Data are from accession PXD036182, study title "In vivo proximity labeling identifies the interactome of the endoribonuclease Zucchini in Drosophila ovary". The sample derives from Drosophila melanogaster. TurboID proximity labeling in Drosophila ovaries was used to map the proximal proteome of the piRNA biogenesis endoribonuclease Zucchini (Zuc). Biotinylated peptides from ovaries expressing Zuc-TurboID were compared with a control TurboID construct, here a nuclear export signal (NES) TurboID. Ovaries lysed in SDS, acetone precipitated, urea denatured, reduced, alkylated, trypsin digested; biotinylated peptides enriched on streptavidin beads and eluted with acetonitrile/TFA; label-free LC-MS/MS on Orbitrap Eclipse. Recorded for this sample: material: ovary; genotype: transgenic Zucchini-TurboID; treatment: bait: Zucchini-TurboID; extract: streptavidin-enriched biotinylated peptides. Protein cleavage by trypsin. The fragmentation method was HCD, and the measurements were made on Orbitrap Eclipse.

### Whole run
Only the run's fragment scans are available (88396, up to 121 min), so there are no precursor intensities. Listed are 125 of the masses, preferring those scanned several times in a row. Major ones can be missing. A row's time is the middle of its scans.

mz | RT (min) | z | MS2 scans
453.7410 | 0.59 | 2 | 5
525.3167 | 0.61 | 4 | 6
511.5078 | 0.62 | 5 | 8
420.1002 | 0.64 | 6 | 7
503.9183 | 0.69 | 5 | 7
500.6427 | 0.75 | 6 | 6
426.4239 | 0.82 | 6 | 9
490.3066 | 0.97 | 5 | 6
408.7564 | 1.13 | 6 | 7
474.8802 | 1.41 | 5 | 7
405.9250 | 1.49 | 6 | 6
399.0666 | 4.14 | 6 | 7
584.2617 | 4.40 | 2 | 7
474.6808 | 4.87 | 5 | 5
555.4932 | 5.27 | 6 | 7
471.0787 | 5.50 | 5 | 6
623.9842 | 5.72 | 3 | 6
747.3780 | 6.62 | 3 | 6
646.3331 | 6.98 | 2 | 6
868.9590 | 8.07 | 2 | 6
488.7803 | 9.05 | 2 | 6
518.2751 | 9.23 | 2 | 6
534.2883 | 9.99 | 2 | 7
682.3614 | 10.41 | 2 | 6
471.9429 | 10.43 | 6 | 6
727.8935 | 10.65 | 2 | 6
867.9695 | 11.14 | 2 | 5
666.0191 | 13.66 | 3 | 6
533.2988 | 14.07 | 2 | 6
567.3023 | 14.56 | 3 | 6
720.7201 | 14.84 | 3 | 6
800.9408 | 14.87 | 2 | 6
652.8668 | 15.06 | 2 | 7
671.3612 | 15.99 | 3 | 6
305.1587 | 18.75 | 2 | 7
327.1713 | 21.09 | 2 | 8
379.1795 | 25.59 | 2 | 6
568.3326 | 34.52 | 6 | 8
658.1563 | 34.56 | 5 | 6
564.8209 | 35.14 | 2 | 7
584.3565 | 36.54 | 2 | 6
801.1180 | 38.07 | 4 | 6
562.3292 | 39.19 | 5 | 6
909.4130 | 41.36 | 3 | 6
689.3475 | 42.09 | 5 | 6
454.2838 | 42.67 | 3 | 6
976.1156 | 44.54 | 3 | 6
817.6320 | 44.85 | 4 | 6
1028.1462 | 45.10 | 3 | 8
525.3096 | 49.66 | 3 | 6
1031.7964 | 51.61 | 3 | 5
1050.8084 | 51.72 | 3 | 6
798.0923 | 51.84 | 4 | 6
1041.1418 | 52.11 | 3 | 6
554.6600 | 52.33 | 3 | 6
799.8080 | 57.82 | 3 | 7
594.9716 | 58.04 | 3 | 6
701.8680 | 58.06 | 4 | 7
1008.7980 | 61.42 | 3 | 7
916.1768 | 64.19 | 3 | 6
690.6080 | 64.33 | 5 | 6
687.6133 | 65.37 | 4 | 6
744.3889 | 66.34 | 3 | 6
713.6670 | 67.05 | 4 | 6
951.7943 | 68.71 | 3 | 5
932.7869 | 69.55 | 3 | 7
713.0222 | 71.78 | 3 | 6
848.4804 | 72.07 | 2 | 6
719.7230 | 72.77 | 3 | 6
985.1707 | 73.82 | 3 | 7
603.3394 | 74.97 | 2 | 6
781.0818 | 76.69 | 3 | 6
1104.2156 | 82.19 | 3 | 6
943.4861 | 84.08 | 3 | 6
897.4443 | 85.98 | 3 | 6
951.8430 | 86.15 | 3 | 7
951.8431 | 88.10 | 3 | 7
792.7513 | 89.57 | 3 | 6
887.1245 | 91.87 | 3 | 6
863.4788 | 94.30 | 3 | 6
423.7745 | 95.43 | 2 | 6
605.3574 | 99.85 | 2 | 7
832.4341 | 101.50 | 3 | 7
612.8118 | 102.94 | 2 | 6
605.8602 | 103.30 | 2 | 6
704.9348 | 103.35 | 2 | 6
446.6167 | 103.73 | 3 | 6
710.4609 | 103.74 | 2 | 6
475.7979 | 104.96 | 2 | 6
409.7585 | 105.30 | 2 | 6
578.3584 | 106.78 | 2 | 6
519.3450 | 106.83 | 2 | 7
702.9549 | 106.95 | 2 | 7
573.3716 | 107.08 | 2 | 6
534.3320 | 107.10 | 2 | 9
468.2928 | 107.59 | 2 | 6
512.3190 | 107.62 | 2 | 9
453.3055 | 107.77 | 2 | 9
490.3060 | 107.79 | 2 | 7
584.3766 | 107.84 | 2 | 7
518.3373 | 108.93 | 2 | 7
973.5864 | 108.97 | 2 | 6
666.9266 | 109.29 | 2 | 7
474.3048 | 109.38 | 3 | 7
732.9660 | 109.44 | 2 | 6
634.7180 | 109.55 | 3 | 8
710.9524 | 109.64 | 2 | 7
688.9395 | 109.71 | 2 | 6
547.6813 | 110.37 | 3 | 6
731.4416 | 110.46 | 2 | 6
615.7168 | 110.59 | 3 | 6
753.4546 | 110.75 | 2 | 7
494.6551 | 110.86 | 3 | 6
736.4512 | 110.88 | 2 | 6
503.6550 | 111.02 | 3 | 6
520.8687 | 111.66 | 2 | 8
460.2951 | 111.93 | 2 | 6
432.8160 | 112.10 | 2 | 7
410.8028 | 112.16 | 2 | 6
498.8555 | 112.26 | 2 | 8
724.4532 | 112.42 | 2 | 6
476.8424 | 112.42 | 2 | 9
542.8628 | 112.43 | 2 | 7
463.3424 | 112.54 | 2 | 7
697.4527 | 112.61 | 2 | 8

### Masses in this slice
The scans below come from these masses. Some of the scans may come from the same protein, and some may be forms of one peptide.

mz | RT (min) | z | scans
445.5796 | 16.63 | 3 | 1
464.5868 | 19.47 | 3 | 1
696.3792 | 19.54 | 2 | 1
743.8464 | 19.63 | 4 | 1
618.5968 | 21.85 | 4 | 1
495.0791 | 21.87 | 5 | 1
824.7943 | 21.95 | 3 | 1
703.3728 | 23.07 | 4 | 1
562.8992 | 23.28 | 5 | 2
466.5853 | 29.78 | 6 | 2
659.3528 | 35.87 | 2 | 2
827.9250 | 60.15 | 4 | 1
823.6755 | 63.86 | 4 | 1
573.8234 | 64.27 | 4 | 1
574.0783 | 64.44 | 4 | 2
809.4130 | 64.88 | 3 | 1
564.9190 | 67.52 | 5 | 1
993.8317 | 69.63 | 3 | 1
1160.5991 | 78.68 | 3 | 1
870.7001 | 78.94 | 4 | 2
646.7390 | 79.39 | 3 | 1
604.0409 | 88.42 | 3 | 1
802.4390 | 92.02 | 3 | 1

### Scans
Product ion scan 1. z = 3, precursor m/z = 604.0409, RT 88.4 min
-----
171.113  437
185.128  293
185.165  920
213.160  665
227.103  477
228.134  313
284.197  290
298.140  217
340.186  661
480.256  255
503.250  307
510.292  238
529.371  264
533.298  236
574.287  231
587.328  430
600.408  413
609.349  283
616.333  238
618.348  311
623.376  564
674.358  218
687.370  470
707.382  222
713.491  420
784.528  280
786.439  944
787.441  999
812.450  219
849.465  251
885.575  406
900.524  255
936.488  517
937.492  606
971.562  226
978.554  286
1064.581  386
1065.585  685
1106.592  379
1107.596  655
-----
Possible identities:
1. IGIAEQSLLTALAIGLVK (confidence 90%)
From: DNA ligase 1 (DNAlig1, Q9W1H4)
Fragment assignments:
171.113  b2+
713.491  y7+
600.408  y6+
885.575  y9+
284.197  b3+
784.528  y8+
529.371  y5+
812.450  b8+

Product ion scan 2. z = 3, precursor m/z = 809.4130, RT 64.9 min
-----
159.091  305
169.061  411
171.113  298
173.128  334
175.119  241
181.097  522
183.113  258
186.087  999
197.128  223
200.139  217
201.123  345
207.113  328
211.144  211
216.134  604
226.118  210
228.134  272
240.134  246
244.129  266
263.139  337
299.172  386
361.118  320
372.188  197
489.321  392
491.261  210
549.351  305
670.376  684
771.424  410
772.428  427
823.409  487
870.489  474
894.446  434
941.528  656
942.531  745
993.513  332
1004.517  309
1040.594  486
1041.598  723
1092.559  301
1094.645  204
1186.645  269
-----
Possible identities:
1. [Carbamidomethyl]-SVQYLNEIKDSVVAGFQWASK (confidence 40%)
From: Eukaryotic translation elongation factor 2 (eEF2, P13060), if the peptide is right
Fragment assignments:
216.134  a2+
823.409  y7+
894.446  y8+
993.513  y9+
159.091  W immonium
228.134  VAG internal
244.129  b2+
226.118  b2-H2O+
491.261  y4+
372.188  b3+

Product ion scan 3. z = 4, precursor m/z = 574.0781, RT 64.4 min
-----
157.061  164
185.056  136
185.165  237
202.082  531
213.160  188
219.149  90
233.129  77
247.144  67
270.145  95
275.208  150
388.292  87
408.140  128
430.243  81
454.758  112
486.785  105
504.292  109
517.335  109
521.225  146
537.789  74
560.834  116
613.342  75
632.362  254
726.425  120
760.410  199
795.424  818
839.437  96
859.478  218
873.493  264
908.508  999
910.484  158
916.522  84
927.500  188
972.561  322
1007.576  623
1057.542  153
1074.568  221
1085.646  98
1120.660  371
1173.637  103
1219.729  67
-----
Possible identities:
1. VTPYLALARTFQVIEETKGR picked at isotope +1 (confidence 50%)
From: DNA ligase 1 (DNAlig1, Q9W1H4), if the peptide is right
Fragment assignments:
916.522  y16++

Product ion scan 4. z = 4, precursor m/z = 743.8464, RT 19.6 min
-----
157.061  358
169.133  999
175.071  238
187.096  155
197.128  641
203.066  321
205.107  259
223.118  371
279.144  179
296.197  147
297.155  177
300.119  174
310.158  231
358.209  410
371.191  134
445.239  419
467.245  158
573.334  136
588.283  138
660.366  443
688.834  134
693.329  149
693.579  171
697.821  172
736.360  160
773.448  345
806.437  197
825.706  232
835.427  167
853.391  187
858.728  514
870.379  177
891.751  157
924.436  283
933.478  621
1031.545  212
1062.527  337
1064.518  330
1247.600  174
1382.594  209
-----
Possible identities:
1. SDPVVSYRETVSEESDQMC[Carbamidomethyl]LSKSPNK (confidence 99%)
From: Eukaryotic translation elongation factor 2 (eEF2, P13060)
Fragment assignments:
169.133  PV-CO internal
197.128  PV internal
933.478  y8+
858.728  y22+++
660.366  y6+
445.239  y4+
358.209  y3+
773.448  y7+
1064.518  y9+
203.066  b2+
175.071  a2+
825.706  y21+++
870.379  y15++
300.119  b3+
697.821  y12++
693.579  y24++++ isotope
467.245  y8++
891.751  y23+++
693.329  y24++++
296.197  PVV internal
588.283  y10-NH3++
573.334  y5+

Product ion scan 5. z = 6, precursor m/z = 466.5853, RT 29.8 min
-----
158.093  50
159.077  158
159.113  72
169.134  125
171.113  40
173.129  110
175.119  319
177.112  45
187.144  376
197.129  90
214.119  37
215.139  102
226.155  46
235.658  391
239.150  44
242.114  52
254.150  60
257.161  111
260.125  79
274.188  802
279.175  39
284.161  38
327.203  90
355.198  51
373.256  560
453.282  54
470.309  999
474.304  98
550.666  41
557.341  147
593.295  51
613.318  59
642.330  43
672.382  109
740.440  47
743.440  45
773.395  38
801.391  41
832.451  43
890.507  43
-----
Possible identities:
1. TGTITTFKDAHNMKVMKFSVSPVVR (confidence 90%)
From: Eukaryotic translation elongation factor 2 (eEF2, P13060)
Fragment assignments:
470.309  y4+
274.188  y2+
373.256  y3+
235.658  y4++
187.144  TI-CO internal
175.119  y1+
159.077  b2+
557.341  y5+
169.134  PV-CO internal
257.161  y2-NH3+
215.139  TI internal
197.129  PV internal
260.125  b3+
453.282  y4-NH3+
242.114  b3-H2O+
355.198  b4-H2O+
158.093  y1-NH3+
743.440  y7+
890.507  y8+
832.451  b8-H2O+
279.175  y5++
284.161  VSP internal

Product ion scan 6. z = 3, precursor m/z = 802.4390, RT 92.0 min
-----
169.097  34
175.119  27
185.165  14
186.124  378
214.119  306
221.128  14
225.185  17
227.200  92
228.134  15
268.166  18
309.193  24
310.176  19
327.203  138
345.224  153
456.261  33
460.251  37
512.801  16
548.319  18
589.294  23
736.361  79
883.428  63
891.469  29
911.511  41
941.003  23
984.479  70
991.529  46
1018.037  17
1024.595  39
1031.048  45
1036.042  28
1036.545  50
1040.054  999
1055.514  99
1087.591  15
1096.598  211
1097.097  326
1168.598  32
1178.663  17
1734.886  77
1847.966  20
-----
Possible identities:
1. NVLPTVARLC[Carbamidomethyl]LIATFFEDGLR (confidence 99%)
From: Surfeit locus protein 4 homolog (Surf4, O18405)
Fragment assignments:
1040.054  y18++
186.124  a2+
1097.097  y19++ isotope
214.119  b2+
1096.598  y19++
345.224  y3+
327.203  b3+
1055.514  y9+
736.361  y6+
984.479  y8+
883.428  y7+
991.529  y17++
1031.048  b18++
460.251  y4+
1168.598  y10+
891.469  y15++
175.119  y1+
309.193  b3-H2O+
941.003  y16++
589.294  y5+
310.176  b3-NH3+
1087.591  y19-H2O++

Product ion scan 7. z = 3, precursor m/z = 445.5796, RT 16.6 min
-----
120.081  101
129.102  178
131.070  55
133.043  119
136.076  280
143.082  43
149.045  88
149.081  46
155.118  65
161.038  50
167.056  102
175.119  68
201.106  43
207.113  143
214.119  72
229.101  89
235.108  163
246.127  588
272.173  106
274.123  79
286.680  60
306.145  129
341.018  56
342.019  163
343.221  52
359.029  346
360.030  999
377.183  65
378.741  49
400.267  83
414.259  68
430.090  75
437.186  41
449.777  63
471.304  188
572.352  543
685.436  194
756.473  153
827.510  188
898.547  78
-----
Possible identities:
1. C[Carbamidomethyl]LYAAAITAKPR (confidence 99%)
From: Eukaryotic translation elongation factor 2 (eEF2, P13060)
Fragment assignments:
246.127  a2+
572.352  y5+
136.076  Y immonium
685.436  y6+
471.304  y4+
827.510  y8+
235.108  YA internal
756.473  y7+
207.113  YA-CO internal
306.145  YAA internal
133.043  a1+
272.173  y2+
400.267  y3+
274.123  b2+
898.547  y9+
214.119  AAA internal
175.119  y1+
414.259  y8++
377.183  YAAA internal
449.777  y9++
286.680  y5++
343.221  y6++
378.741  y7++
143.082  AA internal
437.186  b3+

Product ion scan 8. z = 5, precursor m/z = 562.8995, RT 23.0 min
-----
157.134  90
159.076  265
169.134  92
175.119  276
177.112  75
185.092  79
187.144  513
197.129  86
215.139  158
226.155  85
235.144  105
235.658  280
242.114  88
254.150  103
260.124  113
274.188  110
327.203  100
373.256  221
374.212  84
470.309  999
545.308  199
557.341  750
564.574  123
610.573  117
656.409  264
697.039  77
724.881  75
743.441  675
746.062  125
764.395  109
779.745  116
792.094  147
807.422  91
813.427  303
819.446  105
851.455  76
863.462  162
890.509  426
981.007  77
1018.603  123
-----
Against scan 5, this peptide measures about 15.99 Da heavier. Shared peaks include that scan's y1+, y2+, y3+, y4+, y4++, y5+, y7+ and y8+.
Possible identities:
1. TGTITTFKDAHNM[Oxidation]KVMKFSVSPVVR (confidence 55%)
2. TGTITTFKDAHNMKVM[Oxidation]KFSVSPVVR (confidence 45%)
Positional isomers that this scan does not fully resolve.
From: Eukaryotic translation elongation factor 2 (eEF2, P13060)
Fragment assignments, taking the likeliest candidate:
470.309  y4+
557.341  y5+
743.441  y7+
187.144  TI-CO internal
890.509  y8+
235.658  y4++
175.119  y1+
159.076  b2+
656.409  y6+
373.256  y3+
215.139  TI internal
746.062  y19+++
1018.603  y9+
779.745  y20+++
260.124  b3+
274.188  y2+
819.446  y14++
169.134  PV-CO internal
242.114  b3-H2O+
197.129  PV internal
185.092  SP internal
697.039  y18+++
981.007  y17++

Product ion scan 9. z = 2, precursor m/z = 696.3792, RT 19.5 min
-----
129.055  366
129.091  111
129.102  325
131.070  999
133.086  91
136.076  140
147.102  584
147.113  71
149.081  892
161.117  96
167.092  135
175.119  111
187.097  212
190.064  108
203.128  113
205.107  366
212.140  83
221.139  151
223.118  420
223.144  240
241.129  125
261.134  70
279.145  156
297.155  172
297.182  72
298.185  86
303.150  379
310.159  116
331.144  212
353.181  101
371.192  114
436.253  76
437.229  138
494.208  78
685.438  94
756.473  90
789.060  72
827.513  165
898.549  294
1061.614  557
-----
Possible identities:
1. [Carbamidomethyl]-C[Carbamidomethyl]LYAAAITAKPR (confidence 40%)
From: Eukaryotic translation elongation factor 2 (eEF2, P13060), if the peptide is right
Fragment assignments:
1061.614  y10+
303.150  a2+
898.549  y9+
331.144  b2+
827.513  y8+
136.076  Y immonium
175.119  y1+
190.064  a1+
685.438  y6+
756.473  y7+
494.208  b3+

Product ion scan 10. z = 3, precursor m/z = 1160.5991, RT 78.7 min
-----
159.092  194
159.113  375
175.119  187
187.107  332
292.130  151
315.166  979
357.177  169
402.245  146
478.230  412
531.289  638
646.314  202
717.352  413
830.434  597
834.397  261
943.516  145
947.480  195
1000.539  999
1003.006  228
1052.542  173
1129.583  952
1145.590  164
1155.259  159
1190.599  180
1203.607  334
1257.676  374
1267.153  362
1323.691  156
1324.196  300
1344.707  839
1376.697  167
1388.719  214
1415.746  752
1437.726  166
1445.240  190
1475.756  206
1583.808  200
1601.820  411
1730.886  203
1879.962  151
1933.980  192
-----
Possible identities:
1. SVQYLNEIKDSVVAGFQWASKEGILADENLR (confidence 99%)
From: Eukaryotic translation elongation factor 2 (eEF2, P13060)
Fragment assignments:
1000.539  y9+
315.166  b3+
1129.583  y10+
1344.707  y12+
1415.746  y13+
531.289  y4+
830.434  y7+
717.352  y6+
478.230  b4+
1601.820  y14+
159.113  a2+
1257.676  y11+
1267.153  y23++
187.107  b2+
1324.196  y24++ isotope
834.397  b7+
1003.006  y18++
1475.756  b13+
646.314  y5+
1583.808  y14-H2O+
947.480  b8+
159.092  W immonium
1933.980  y17+
1445.240  y26++
175.119  y1+
1190.599  b10+
1052.542  y19++
357.177  LNE internal
1376.697  b12+
1145.590  y21++
1323.691  y24++
292.130  QY internal
402.245  y3+
943.516  y8+

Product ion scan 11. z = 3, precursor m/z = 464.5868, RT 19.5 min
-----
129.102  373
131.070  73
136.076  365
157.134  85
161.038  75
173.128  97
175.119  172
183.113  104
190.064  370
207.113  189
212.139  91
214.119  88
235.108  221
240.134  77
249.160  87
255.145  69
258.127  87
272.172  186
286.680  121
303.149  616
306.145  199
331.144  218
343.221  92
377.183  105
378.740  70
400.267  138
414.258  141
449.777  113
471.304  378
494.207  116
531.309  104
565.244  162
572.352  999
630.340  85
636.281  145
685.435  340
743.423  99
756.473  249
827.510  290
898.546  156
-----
Compared with scan 7, the neutral mass is about 57.02 Da heavier. The peaks in common include that scan's y6+, y6++, y7+, y7++, y8+, y8++, y9+ and y9++. Shifted by that mass: that scan's b2+ to 331.144, b3+ to 494.207.
Possible identities:
1. [Carbamidomethyl]-C[Carbamidomethyl]LYAAAITAKPR (confidence 70%)
From: Eukaryotic translation elongation factor 2 (eEF2, P13060), if the peptide is right
Fragment assignments:
572.352  y5+
303.149  a2+
471.304  y4+
190.064  a1+
136.076  Y immonium
685.435  y6+
827.510  y8+
756.473  y7+
235.108  YA internal
331.144  b2+
306.145  YAA internal
207.113  YA-CO internal
272.172  y2+
175.119  y1+
565.244  b4+
898.546  y9+
636.281  b5+
414.258  y8++
400.267  y3+
286.680  y5++
494.207  b3+
449.777  y9++
377.183  YAAA internal
531.309  y10++
343.221  y6++
214.119  AAA internal
378.740  y7++
255.145  y2-NH3+

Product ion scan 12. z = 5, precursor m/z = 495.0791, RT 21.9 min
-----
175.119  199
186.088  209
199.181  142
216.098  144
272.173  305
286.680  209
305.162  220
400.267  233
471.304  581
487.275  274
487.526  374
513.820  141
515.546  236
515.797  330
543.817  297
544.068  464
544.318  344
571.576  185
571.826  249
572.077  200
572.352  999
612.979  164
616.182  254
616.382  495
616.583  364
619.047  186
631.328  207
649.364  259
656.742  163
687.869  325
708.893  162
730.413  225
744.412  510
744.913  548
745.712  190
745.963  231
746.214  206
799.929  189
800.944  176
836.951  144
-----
Against scan 7, this peptide measures about 1136.64 Da heavier. The peaks in common include that scan's y1+, y2+, y3+, y4+, y5+ and y5++.
Possible identities:
1. GGGQIIPTTRRC[Carbamidomethyl]LYAAAITAKPR (confidence 90%)
From: Eukaryotic translation elongation factor 2 (eEF2, P13060)
Fragment assignments:
572.352  y5+
471.304  y4+
272.173  y2+
649.364  y17+++
400.267  y3+
286.680  y5++
175.119  y1+

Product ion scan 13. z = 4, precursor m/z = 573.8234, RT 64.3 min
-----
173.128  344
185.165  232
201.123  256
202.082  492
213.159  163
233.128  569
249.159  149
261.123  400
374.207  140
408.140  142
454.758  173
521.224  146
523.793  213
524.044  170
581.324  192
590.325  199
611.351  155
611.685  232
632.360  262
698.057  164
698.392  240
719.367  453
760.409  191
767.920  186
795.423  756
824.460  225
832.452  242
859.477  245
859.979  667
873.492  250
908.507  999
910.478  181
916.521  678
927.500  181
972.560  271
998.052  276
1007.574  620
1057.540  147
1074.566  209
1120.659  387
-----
Possible identities:
1. VTPYLALARTFQVIEETKGR (confidence 90%)
From: DNA ligase 1 (DNAlig1, Q9W1H4)
Fragment assignments:
916.521  y16++
859.979  y15++
719.367  y6+
173.128  a2+
998.052  y17++
201.123  b2+
832.452  y7+
698.392  y18+++ isotope
611.685  y16+++ isotope
824.460  y14++
523.793  y18++++
590.325  y5+
767.920  y13++
524.044  y18++++ isotope
698.057  y18+++
611.351  y16+++
374.207  PYL internal

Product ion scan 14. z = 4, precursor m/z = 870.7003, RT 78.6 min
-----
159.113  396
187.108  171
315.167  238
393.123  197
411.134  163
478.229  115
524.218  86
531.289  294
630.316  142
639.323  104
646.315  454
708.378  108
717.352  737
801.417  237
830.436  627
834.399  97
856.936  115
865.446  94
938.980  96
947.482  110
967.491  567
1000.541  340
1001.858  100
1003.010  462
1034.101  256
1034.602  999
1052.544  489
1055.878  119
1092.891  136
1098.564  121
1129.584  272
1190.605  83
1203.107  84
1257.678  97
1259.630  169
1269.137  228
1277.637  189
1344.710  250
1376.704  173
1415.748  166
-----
Same neutral mass as scan 10, in a different charge state and at about the same time. Recurring here: scan 10's y7+, y9+, y10+, y11+, y12+, y13+, y18++ and y19++.
Possible identities:
1. SVQYLNEIKDSVVAGFQWASKEGILADENLR (confidence 99%)
From: Eukaryotic translation elongation factor 2 (eEF2, P13060)
Fragment assignments:
717.352  y6+
830.436  y7+
967.491  y17++
1052.544  y19++
1003.010  y18++
646.315  y5+
159.113  a2+
1000.541  y9+
531.289  y4+
1129.584  y10+
1344.710  y12+
315.167  b3+
801.417  y14++
1269.137  b23++
1277.637  b11+
1376.704  b12+
187.108  b2+
1259.630  b11-H2O+
1415.748  y13+
630.316  b11-H2O++
1098.564  y29+++
1055.878  y28+++
856.936  y15-NH3++
478.229  b4+
947.482  b8+
708.378  y13++
639.323  b11++
834.399  b7+
1257.678  y11+
938.980  y16++
865.446  y15++
1203.107  y22++
1190.605  b10+

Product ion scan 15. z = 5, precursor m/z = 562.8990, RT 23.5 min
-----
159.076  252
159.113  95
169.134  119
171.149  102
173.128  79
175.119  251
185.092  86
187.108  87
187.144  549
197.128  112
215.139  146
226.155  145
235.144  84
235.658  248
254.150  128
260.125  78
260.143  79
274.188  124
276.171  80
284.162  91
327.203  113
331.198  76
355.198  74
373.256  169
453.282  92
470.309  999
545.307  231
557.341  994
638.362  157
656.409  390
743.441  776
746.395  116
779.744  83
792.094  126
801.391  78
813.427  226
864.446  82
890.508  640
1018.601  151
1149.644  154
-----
Relative to scan 5, this peptide measures about 15.99 Da heavier. Recurring here: that scan's y1+, y2+, y3+, y4+, y4++, y5+, y7+ and y8+.
Possible identities:
1. TGTITTFKDAHNM[Oxidation]KVMKFSVSPVVR (confidence 95%)
From: Eukaryotic translation elongation factor 2 (eEF2, P13060)
Fragment assignments:
470.309  y4+
557.341  y5+
743.441  y7+
890.508  y8+
187.144  TI-CO internal
656.409  y6+
159.076  b2+
175.119  y1+
235.658  y4++
373.256  y3+
1149.644  y10+
1018.601  y9+
215.139  TI internal
274.188  y2+
169.134  PV-CO internal
197.128  PV internal
159.113  SV-CO internal
453.282  y4-NH3+
284.162  VSP internal
187.108  SV internal
185.092  SP internal
779.744  y20+++
276.171  FK internal
260.143  MK internal
260.125  b3+
355.198  b4-H2O+

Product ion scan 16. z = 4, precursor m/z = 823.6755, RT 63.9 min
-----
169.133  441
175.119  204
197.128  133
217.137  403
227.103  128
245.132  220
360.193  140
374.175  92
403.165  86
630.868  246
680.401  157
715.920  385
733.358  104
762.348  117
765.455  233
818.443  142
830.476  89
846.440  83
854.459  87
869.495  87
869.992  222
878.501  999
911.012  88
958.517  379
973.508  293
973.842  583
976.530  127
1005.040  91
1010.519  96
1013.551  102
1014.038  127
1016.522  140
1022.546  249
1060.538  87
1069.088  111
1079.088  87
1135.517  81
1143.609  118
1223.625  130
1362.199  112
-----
Possible identities:
1. LMEPVYLC[Carbamidomethyl]EIQC[Carbamidomethyl]PEVAVGGIYGVLNRRR (confidence 99%)
From: Eukaryotic translation elongation factor 2 (eEF2, P13060)
Fragment assignments:
878.501  y16++
973.842  y25+++ isotope
169.133  PV-CO internal
217.137  a2+
715.920  y13++
958.517  y17++
973.508  y25+++
1022.546  y18++
630.868  y11++
765.455  y14++
869.992  y16-NH3++
245.132  b2+
175.119  y1+
680.401  y12++
818.443  a7+
1016.522  y26+++
360.193  PVY internal
197.128  PV internal
1223.625  y21++
227.103  EP internal
1014.038  y18-NH3++
1143.609  y20++
762.348  PVYLC[Carbamidomethyl]E internal
733.358  b6+
374.175  b3+
1079.088  y19++
869.495  y16-H2O++
403.165  LC[Carbamidomethyl]E internal
846.440  b7+
1135.517  b9+

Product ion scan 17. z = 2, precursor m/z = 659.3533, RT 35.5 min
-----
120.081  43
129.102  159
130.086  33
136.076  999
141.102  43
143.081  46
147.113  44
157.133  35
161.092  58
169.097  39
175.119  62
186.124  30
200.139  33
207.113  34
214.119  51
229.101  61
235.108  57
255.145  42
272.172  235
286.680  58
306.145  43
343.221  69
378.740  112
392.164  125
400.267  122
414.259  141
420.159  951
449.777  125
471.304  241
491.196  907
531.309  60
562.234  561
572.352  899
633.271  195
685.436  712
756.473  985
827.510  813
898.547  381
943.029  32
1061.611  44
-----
Compared with scan 7, this peptide measures about 17.02 Da lighter. The peaks in common include that scan's y6+, y6++, y7+, y7++, y8+, y8++, y9+ and y9++. Shifted by that mass: scan 7's b3+ to 420.159.
Possible identities:
1. C[Pyro-carbamidomethyl]LYAAAITAKPR (confidence 75%)
From: Eukaryotic translation elongation factor 2 (eEF2, P13060), if the peptide is right
Fragment assignments:
136.076  Y immonium
756.473  y7+
420.159  b3+
491.196  b4+
572.352  y5+
827.510  y8+
685.436  y6+
562.234  b5+
898.547  y9+
471.304  y4+
272.172  y2+
633.271  b6+
414.259  y8++
392.164  a3+
449.777  y9++
400.267  y3+
378.740  y7++
343.221  y6++
175.119  y1+
229.101  a2+
531.309  y10++
235.108  YA internal
214.119  AAA internal
143.081  AA internal
1061.611  y10+
306.145  YAA internal
255.145  y2-NH3+
207.113  YA-CO internal
200.139  AK internal

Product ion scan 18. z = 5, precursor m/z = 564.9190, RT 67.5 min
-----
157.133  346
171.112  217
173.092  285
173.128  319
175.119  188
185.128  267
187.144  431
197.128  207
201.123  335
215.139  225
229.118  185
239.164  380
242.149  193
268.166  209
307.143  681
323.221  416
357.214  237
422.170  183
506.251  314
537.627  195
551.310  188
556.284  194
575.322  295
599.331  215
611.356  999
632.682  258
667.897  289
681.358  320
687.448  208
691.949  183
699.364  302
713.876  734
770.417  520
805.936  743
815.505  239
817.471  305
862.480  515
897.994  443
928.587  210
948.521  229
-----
Possible identities:
1. IGIAEQSLLTALAIGLVKKNHIDDC[Carbamidomethyl]K (confidence 90%)
From: DNA ligase 1 (DNAlig1, Q9W1H4)
Fragment assignments:
805.936  y14++
713.876  y12++
307.143  y2+
770.417  y13++
862.480  y15++
897.994  y16++
187.144  LT-CO internal
157.133  IA-CO internal
201.123  SL internal
681.358  b7-H2O+
173.128  SL-CO internal
699.364  b7+
575.322  y15+++
173.092  TA internal
185.128  IA internal
632.682  y17+++
357.214  TALA internal
948.521  y17++
215.139  LT internal
171.112  b2+
197.128  LT-H2O internal
537.627  y14+++
242.149  GIA internal
229.118  ID internal
422.170  y3+

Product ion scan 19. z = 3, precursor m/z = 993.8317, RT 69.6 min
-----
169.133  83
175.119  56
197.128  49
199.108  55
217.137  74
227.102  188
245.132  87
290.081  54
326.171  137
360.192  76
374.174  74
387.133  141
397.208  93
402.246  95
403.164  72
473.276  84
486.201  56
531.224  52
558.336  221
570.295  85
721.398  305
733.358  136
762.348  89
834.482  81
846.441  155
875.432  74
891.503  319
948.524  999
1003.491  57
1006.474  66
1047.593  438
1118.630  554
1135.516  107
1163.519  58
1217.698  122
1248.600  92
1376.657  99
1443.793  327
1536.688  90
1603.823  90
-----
Against scan 16, the neutral mass is about 312.20 Da lighter. Shared peaks include scan 16's b2+, b3+, b6+, b7+, b9+ and y1+.
Possible identities:
1. LMEPVYLC[Carbamidomethyl]EIQC[Carbamidomethyl]PEVAVGGIYGVLNR (confidence 99%)
From: Eukaryotic translation elongation factor 2 (eEF2, P13060)
Fragment assignments:
948.524  y9+
1118.630  y11+
1047.593  y10+
1443.793  y14+
891.503  y8+
721.398  y6+
558.336  y5+
227.102  EP internal
846.441  b7+
387.133  C[Carbamidomethyl]PE internal
326.171  EPV internal
733.358  b6+
1217.698  y12+
1135.516  b9+
1376.657  b11+
402.246  y3+
397.208  PEVA internal
1248.600  b10+
1603.823  y15+
1536.688  b12+
762.348  PVYLC[Carbamidomethyl]E internal
245.132  b2+
570.295  b5+
473.276  PVYL internal
169.133  PV-CO internal
834.482  y7+
360.192  PVY internal
217.137  a2+
374.174  b3+
403.164  LC[Carbamidomethyl]E internal
1006.474  b8+
175.119  y1+
486.201  C[Carbamidomethyl]PEV internal
199.108  EP-CO internal
290.081  C[Carbamidomethyl]E internal
531.224  C[Carbamidomethyl]EIQ internal
197.128  PV internal

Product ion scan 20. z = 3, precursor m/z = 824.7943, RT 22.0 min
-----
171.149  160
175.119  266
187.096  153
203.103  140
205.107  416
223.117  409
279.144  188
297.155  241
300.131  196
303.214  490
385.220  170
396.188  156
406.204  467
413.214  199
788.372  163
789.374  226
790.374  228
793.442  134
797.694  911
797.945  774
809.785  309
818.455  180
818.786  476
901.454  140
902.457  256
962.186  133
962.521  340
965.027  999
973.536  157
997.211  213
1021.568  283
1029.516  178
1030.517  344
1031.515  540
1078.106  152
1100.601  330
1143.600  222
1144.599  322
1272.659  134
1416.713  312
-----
Possible identities:
1. GGGQIIPTTRRC[Carbamidomethyl]LYAAAITAKPR picked at isotope +1 (confidence 60%)
From: Eukaryotic translation elongation factor 2 (eEF2, P13060), if the peptide is right
Fragment assignments:
965.027  y17-NH3++
818.786  parent-NH3+++
1100.601  b21++
1021.568  y18-NH3++
175.119  y1+
413.214  b5+
300.131  b4+
818.455  parent-H2O+++
385.220  a5+
973.536  y17++
396.188  b5-NH3+
1078.106  y19-NH3++

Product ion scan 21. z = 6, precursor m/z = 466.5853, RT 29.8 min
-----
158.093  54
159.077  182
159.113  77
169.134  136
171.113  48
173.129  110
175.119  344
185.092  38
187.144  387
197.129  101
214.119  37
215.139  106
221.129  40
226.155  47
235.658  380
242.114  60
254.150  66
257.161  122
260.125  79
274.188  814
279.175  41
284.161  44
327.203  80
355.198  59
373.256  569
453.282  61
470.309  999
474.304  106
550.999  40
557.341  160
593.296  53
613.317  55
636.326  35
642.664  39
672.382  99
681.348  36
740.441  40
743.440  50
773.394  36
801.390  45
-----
Same precursor as scan 5 and at about the same time. Recurring here: that scan's y1+, y2+, y3+, y4+, y4++, y5+, y5++ and y7+.
Possible identities:
1. TGTITTFKDAHNMKVMKFSVSPVVR (confidence 90%)
From: Eukaryotic translation elongation factor 2 (eEF2, P13060)
Fragment assignments:
470.309  y4+
274.188  y2+
373.256  y3+
187.144  TI-CO internal
235.658  y4++
175.119  y1+
159.077  b2+
557.341  y5+
169.134  PV-CO internal
257.161  y2-NH3+
215.139  TI internal
197.129  PV internal
260.125  b3+
453.282  y4-NH3+
242.114  b3-H2O+
355.198  b4-H2O+
158.093  y1-NH3+
743.440  y7+
284.161  VSP internal
279.175  y5++
185.092  SP internal

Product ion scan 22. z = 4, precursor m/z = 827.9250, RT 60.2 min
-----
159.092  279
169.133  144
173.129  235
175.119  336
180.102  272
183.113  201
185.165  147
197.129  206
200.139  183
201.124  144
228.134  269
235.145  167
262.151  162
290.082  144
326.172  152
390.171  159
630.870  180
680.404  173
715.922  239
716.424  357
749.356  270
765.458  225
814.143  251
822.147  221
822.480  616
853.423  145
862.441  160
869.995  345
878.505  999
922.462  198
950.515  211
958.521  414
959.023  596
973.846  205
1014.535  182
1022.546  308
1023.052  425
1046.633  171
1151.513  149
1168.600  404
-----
Possible identities:
1. LM[Oxidation]EPVYLC[Carbamidomethyl]EIQC[Carbamidomethyl]PEVAVGGIYGVLNRRR picked at isotope +1 (confidence 90%)
From: Eukaryotic translation elongation factor 2 (eEF2, P13060)
Fragment assignments:
878.505  y16++
959.023  y17++ isotope
1023.052  y18++ isotope
958.521  y17++
716.424  y13++ isotope
869.995  y16-NH3++
175.119  y1+
1022.546  y18++
749.356  b6+
228.134  AVG internal
715.922  y13++
765.458  y14++
197.129  b2-CH4SO+
630.870  y11++
680.404  y12++
862.441  b7+
390.171  b3+
326.172  b3-CH4SO+
1151.513  b9+

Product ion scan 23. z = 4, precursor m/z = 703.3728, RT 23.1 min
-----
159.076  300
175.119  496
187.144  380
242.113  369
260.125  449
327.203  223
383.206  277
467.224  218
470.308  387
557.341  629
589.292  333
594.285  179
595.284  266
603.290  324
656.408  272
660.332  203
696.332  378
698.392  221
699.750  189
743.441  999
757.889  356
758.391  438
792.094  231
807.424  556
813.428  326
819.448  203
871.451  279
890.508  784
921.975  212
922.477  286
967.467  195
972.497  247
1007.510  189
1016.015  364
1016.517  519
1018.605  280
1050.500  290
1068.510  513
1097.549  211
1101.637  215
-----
Possible identities:
1. TGTITTFKDAHNM[Oxidation]KVMKFSVSPVVR (confidence 45%)
2. TGTITTFKDAHNMKVM[Oxidation]KFSVSPVVR (confidence 40%)
Positional isomers that this scan does not fully resolve.
From: Eukaryotic translation elongation factor 2 (eEF2, P13060)
Fragment assignments, taking the likeliest candidate:
743.441  y7+
890.508  y8+
557.341  y5+
175.119  y1+
260.125  b3+
470.308  y4+
242.113  b3-H2O+
813.428  y21+++
159.076  b2+
1018.605  y9+
656.408  y6+
972.497  y17-NH3++
819.448  y14++
Looks chimeric with: VDYNRVGYTHLYSTTQVSVRPLEHTQYER (5+), giving y3+ 467.224, y4+ 595.284, y5+ 696.332, b8+ 967.467, b9+ 1068.510

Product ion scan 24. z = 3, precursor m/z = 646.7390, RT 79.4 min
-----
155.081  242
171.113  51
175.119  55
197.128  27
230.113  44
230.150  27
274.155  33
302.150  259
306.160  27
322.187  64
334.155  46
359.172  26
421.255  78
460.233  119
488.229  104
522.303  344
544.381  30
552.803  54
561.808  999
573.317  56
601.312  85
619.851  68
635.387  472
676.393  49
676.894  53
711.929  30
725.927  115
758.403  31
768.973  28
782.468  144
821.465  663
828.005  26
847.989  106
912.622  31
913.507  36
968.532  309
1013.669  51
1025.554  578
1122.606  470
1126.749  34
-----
Against scan 1, the neutral mass is about 128.09 Da heavier. Shared peaks include scan 1's b2+. Moved by the same mass: scan 1's y8+ to 912.622 (y9+ here), y9+ to 1013.669 (y10+ here).
Possible identities:
1. IGIAEQSLLTALAIGLVKK (confidence 90%)
From: DNA ligase 1 (DNAlig1, Q9W1H4)
Fragment assignments:
1013.669  y10+
171.113  b2+
1126.749  y11+
912.622  y9+
544.381  y5+
828.005  y16++
Looks chimeric with: GIPGFWLTVFR (2+), giving y1+ 175.119, y2+ 322.187, y3+ 421.255, y4+ 522.303, y5+ 635.387, y6+ 821.465, y7+ 968.532, y8+ 1025.554, y9+ 1122.606

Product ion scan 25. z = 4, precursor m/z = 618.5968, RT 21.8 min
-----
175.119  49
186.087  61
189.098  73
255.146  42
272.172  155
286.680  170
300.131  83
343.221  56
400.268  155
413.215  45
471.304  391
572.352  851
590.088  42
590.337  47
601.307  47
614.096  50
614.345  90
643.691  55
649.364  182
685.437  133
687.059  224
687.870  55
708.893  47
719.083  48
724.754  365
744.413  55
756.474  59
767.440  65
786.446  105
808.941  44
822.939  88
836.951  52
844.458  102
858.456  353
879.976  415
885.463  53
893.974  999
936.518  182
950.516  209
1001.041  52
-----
Same neutral mass as scan 12, in a different charge state and at about the same time. Recurring here: scan 12's y1+, y2+, y3+, y4+, y5+, y5++ and y17+++.
Possible identities:
1. GGGQIIPTTRRC[Carbamidomethyl]LYAAAITAKPR (confidence 99%)
From: Eukaryotic translation elongation factor 2 (eEF2, P13060)
Fragment assignments:
893.974  b17++
572.352  y5+
471.304  y4+
724.754  y19+++
858.456  b16++
687.059  y18+++
950.516  b18++
649.364  y17+++
286.680  y5++
400.268  y3+
272.172  y2+
685.437  y6+
786.446  y21+++
614.345  parent-NH3++++
822.939  b15++
300.131  b4+
767.440  y20+++
186.087  GQ internal
756.474  y7+
343.221  y6++
885.463  b17-NH3++
1001.041  b19++
614.096  parent-H2O++++
175.119  y1+
590.337  y21++++ isotope
413.215  b5+
255.146  y2-NH3+
590.088  y21++++

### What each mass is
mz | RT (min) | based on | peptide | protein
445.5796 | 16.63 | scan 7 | C[Carbamidomethyl]LYAAAITAKPR | eEF2
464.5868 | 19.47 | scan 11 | [Carbamidomethyl]-C[Carbamidomethyl]LYAAAITAKPR (uncertain) | eEF2, if the peptide is right
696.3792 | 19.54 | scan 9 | [Carbamidomethyl]-C[Carbamidomethyl]LYAAAITAKPR (only a guess) | eEF2, if the peptide is right
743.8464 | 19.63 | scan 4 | SDPVVSYRETVSEESDQMC[Carbamidomethyl]LSKSPNK | eEF2
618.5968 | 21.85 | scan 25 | GGGQIIPTTRRC[Carbamidomethyl]LYAAAITAKPR | eEF2
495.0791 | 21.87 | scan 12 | GGGQIIPTTRRC[Carbamidomethyl]LYAAAITAKPR | eEF2
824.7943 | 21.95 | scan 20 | GGGQIIPTTRRC[Carbamidomethyl]LYAAAITAKPR picked at isotope +1 (uncertain) | eEF2, if the peptide is right
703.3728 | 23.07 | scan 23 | TGTITTFKDAHNM[Oxidation]KVMKFSVSPVVR (site uncertain) | eEF2
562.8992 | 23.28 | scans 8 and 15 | TGTITTFKDAHNM[Oxidation]KVMKFSVSPVVR | eEF2
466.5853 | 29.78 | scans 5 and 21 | TGTITTFKDAHNMKVMKFSVSPVVR | eEF2
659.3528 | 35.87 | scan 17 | C[Pyro-carbamidomethyl]LYAAAITAKPR (uncertain) | eEF2, if the peptide is right
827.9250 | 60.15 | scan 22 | LM[Oxidation]EPVYLC[Carbamidomethyl]EIQC[Carbamidomethyl]PEVAVGGIYGVLNRRR picked at isotope +1 | eEF2
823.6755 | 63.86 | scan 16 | LMEPVYLC[Carbamidomethyl]EIQC[Carbamidomethyl]PEVAVGGIYGVLNRRR | eEF2
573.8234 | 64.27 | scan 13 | VTPYLALARTFQVIEETKGR | DNAlig1
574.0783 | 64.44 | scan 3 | VTPYLALARTFQVIEETKGR picked at isotope +1 (uncertain) | DNAlig1, if the peptide is right
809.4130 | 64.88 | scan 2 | [Carbamidomethyl]-SVQYLNEIKDSVVAGFQWASK (only a guess) | eEF2, if the peptide is right
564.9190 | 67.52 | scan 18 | IGIAEQSLLTALAIGLVKKNHIDDC[Carbamidomethyl]K | DNAlig1
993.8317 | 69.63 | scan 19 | LMEPVYLC[Carbamidomethyl]EIQC[Carbamidomethyl]PEVAVGGIYGVLNR | eEF2
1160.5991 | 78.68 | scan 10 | SVQYLNEIKDSVVAGFQWASKEGILADENLR | eEF2
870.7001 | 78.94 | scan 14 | SVQYLNEIKDSVVAGFQWASKEGILADENLR | eEF2
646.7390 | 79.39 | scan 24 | IGIAEQSLLTALAIGLVKK | DNAlig1
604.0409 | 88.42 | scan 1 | IGIAEQSLLTALAIGLVK | DNAlig1
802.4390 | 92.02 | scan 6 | NVLPTVARLC[Carbamidomethyl]LIATFFEDGLR | Surf4

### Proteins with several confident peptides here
- Scans 1, 13, 18 and 24: 4 peptides of DNA ligase 1 (DNAlig1, Q9W1H4). These scans cover residues 124-143 and 286-311 of its 747 residues. Scan 3 may belong here too.
- Scans 4, 5, 7, 8, 10, 12, 14, 15, 16, 19, 21, 22, 23 and 25: 7 peptides of Eukaryotic translation elongation factor 2 (eEF2, P13060). These scans cover residues 468-492, 559-584, 654-684 and 703-753 of its 844 residues. Scans 2, 9, 11, 17 and 20 may belong here too.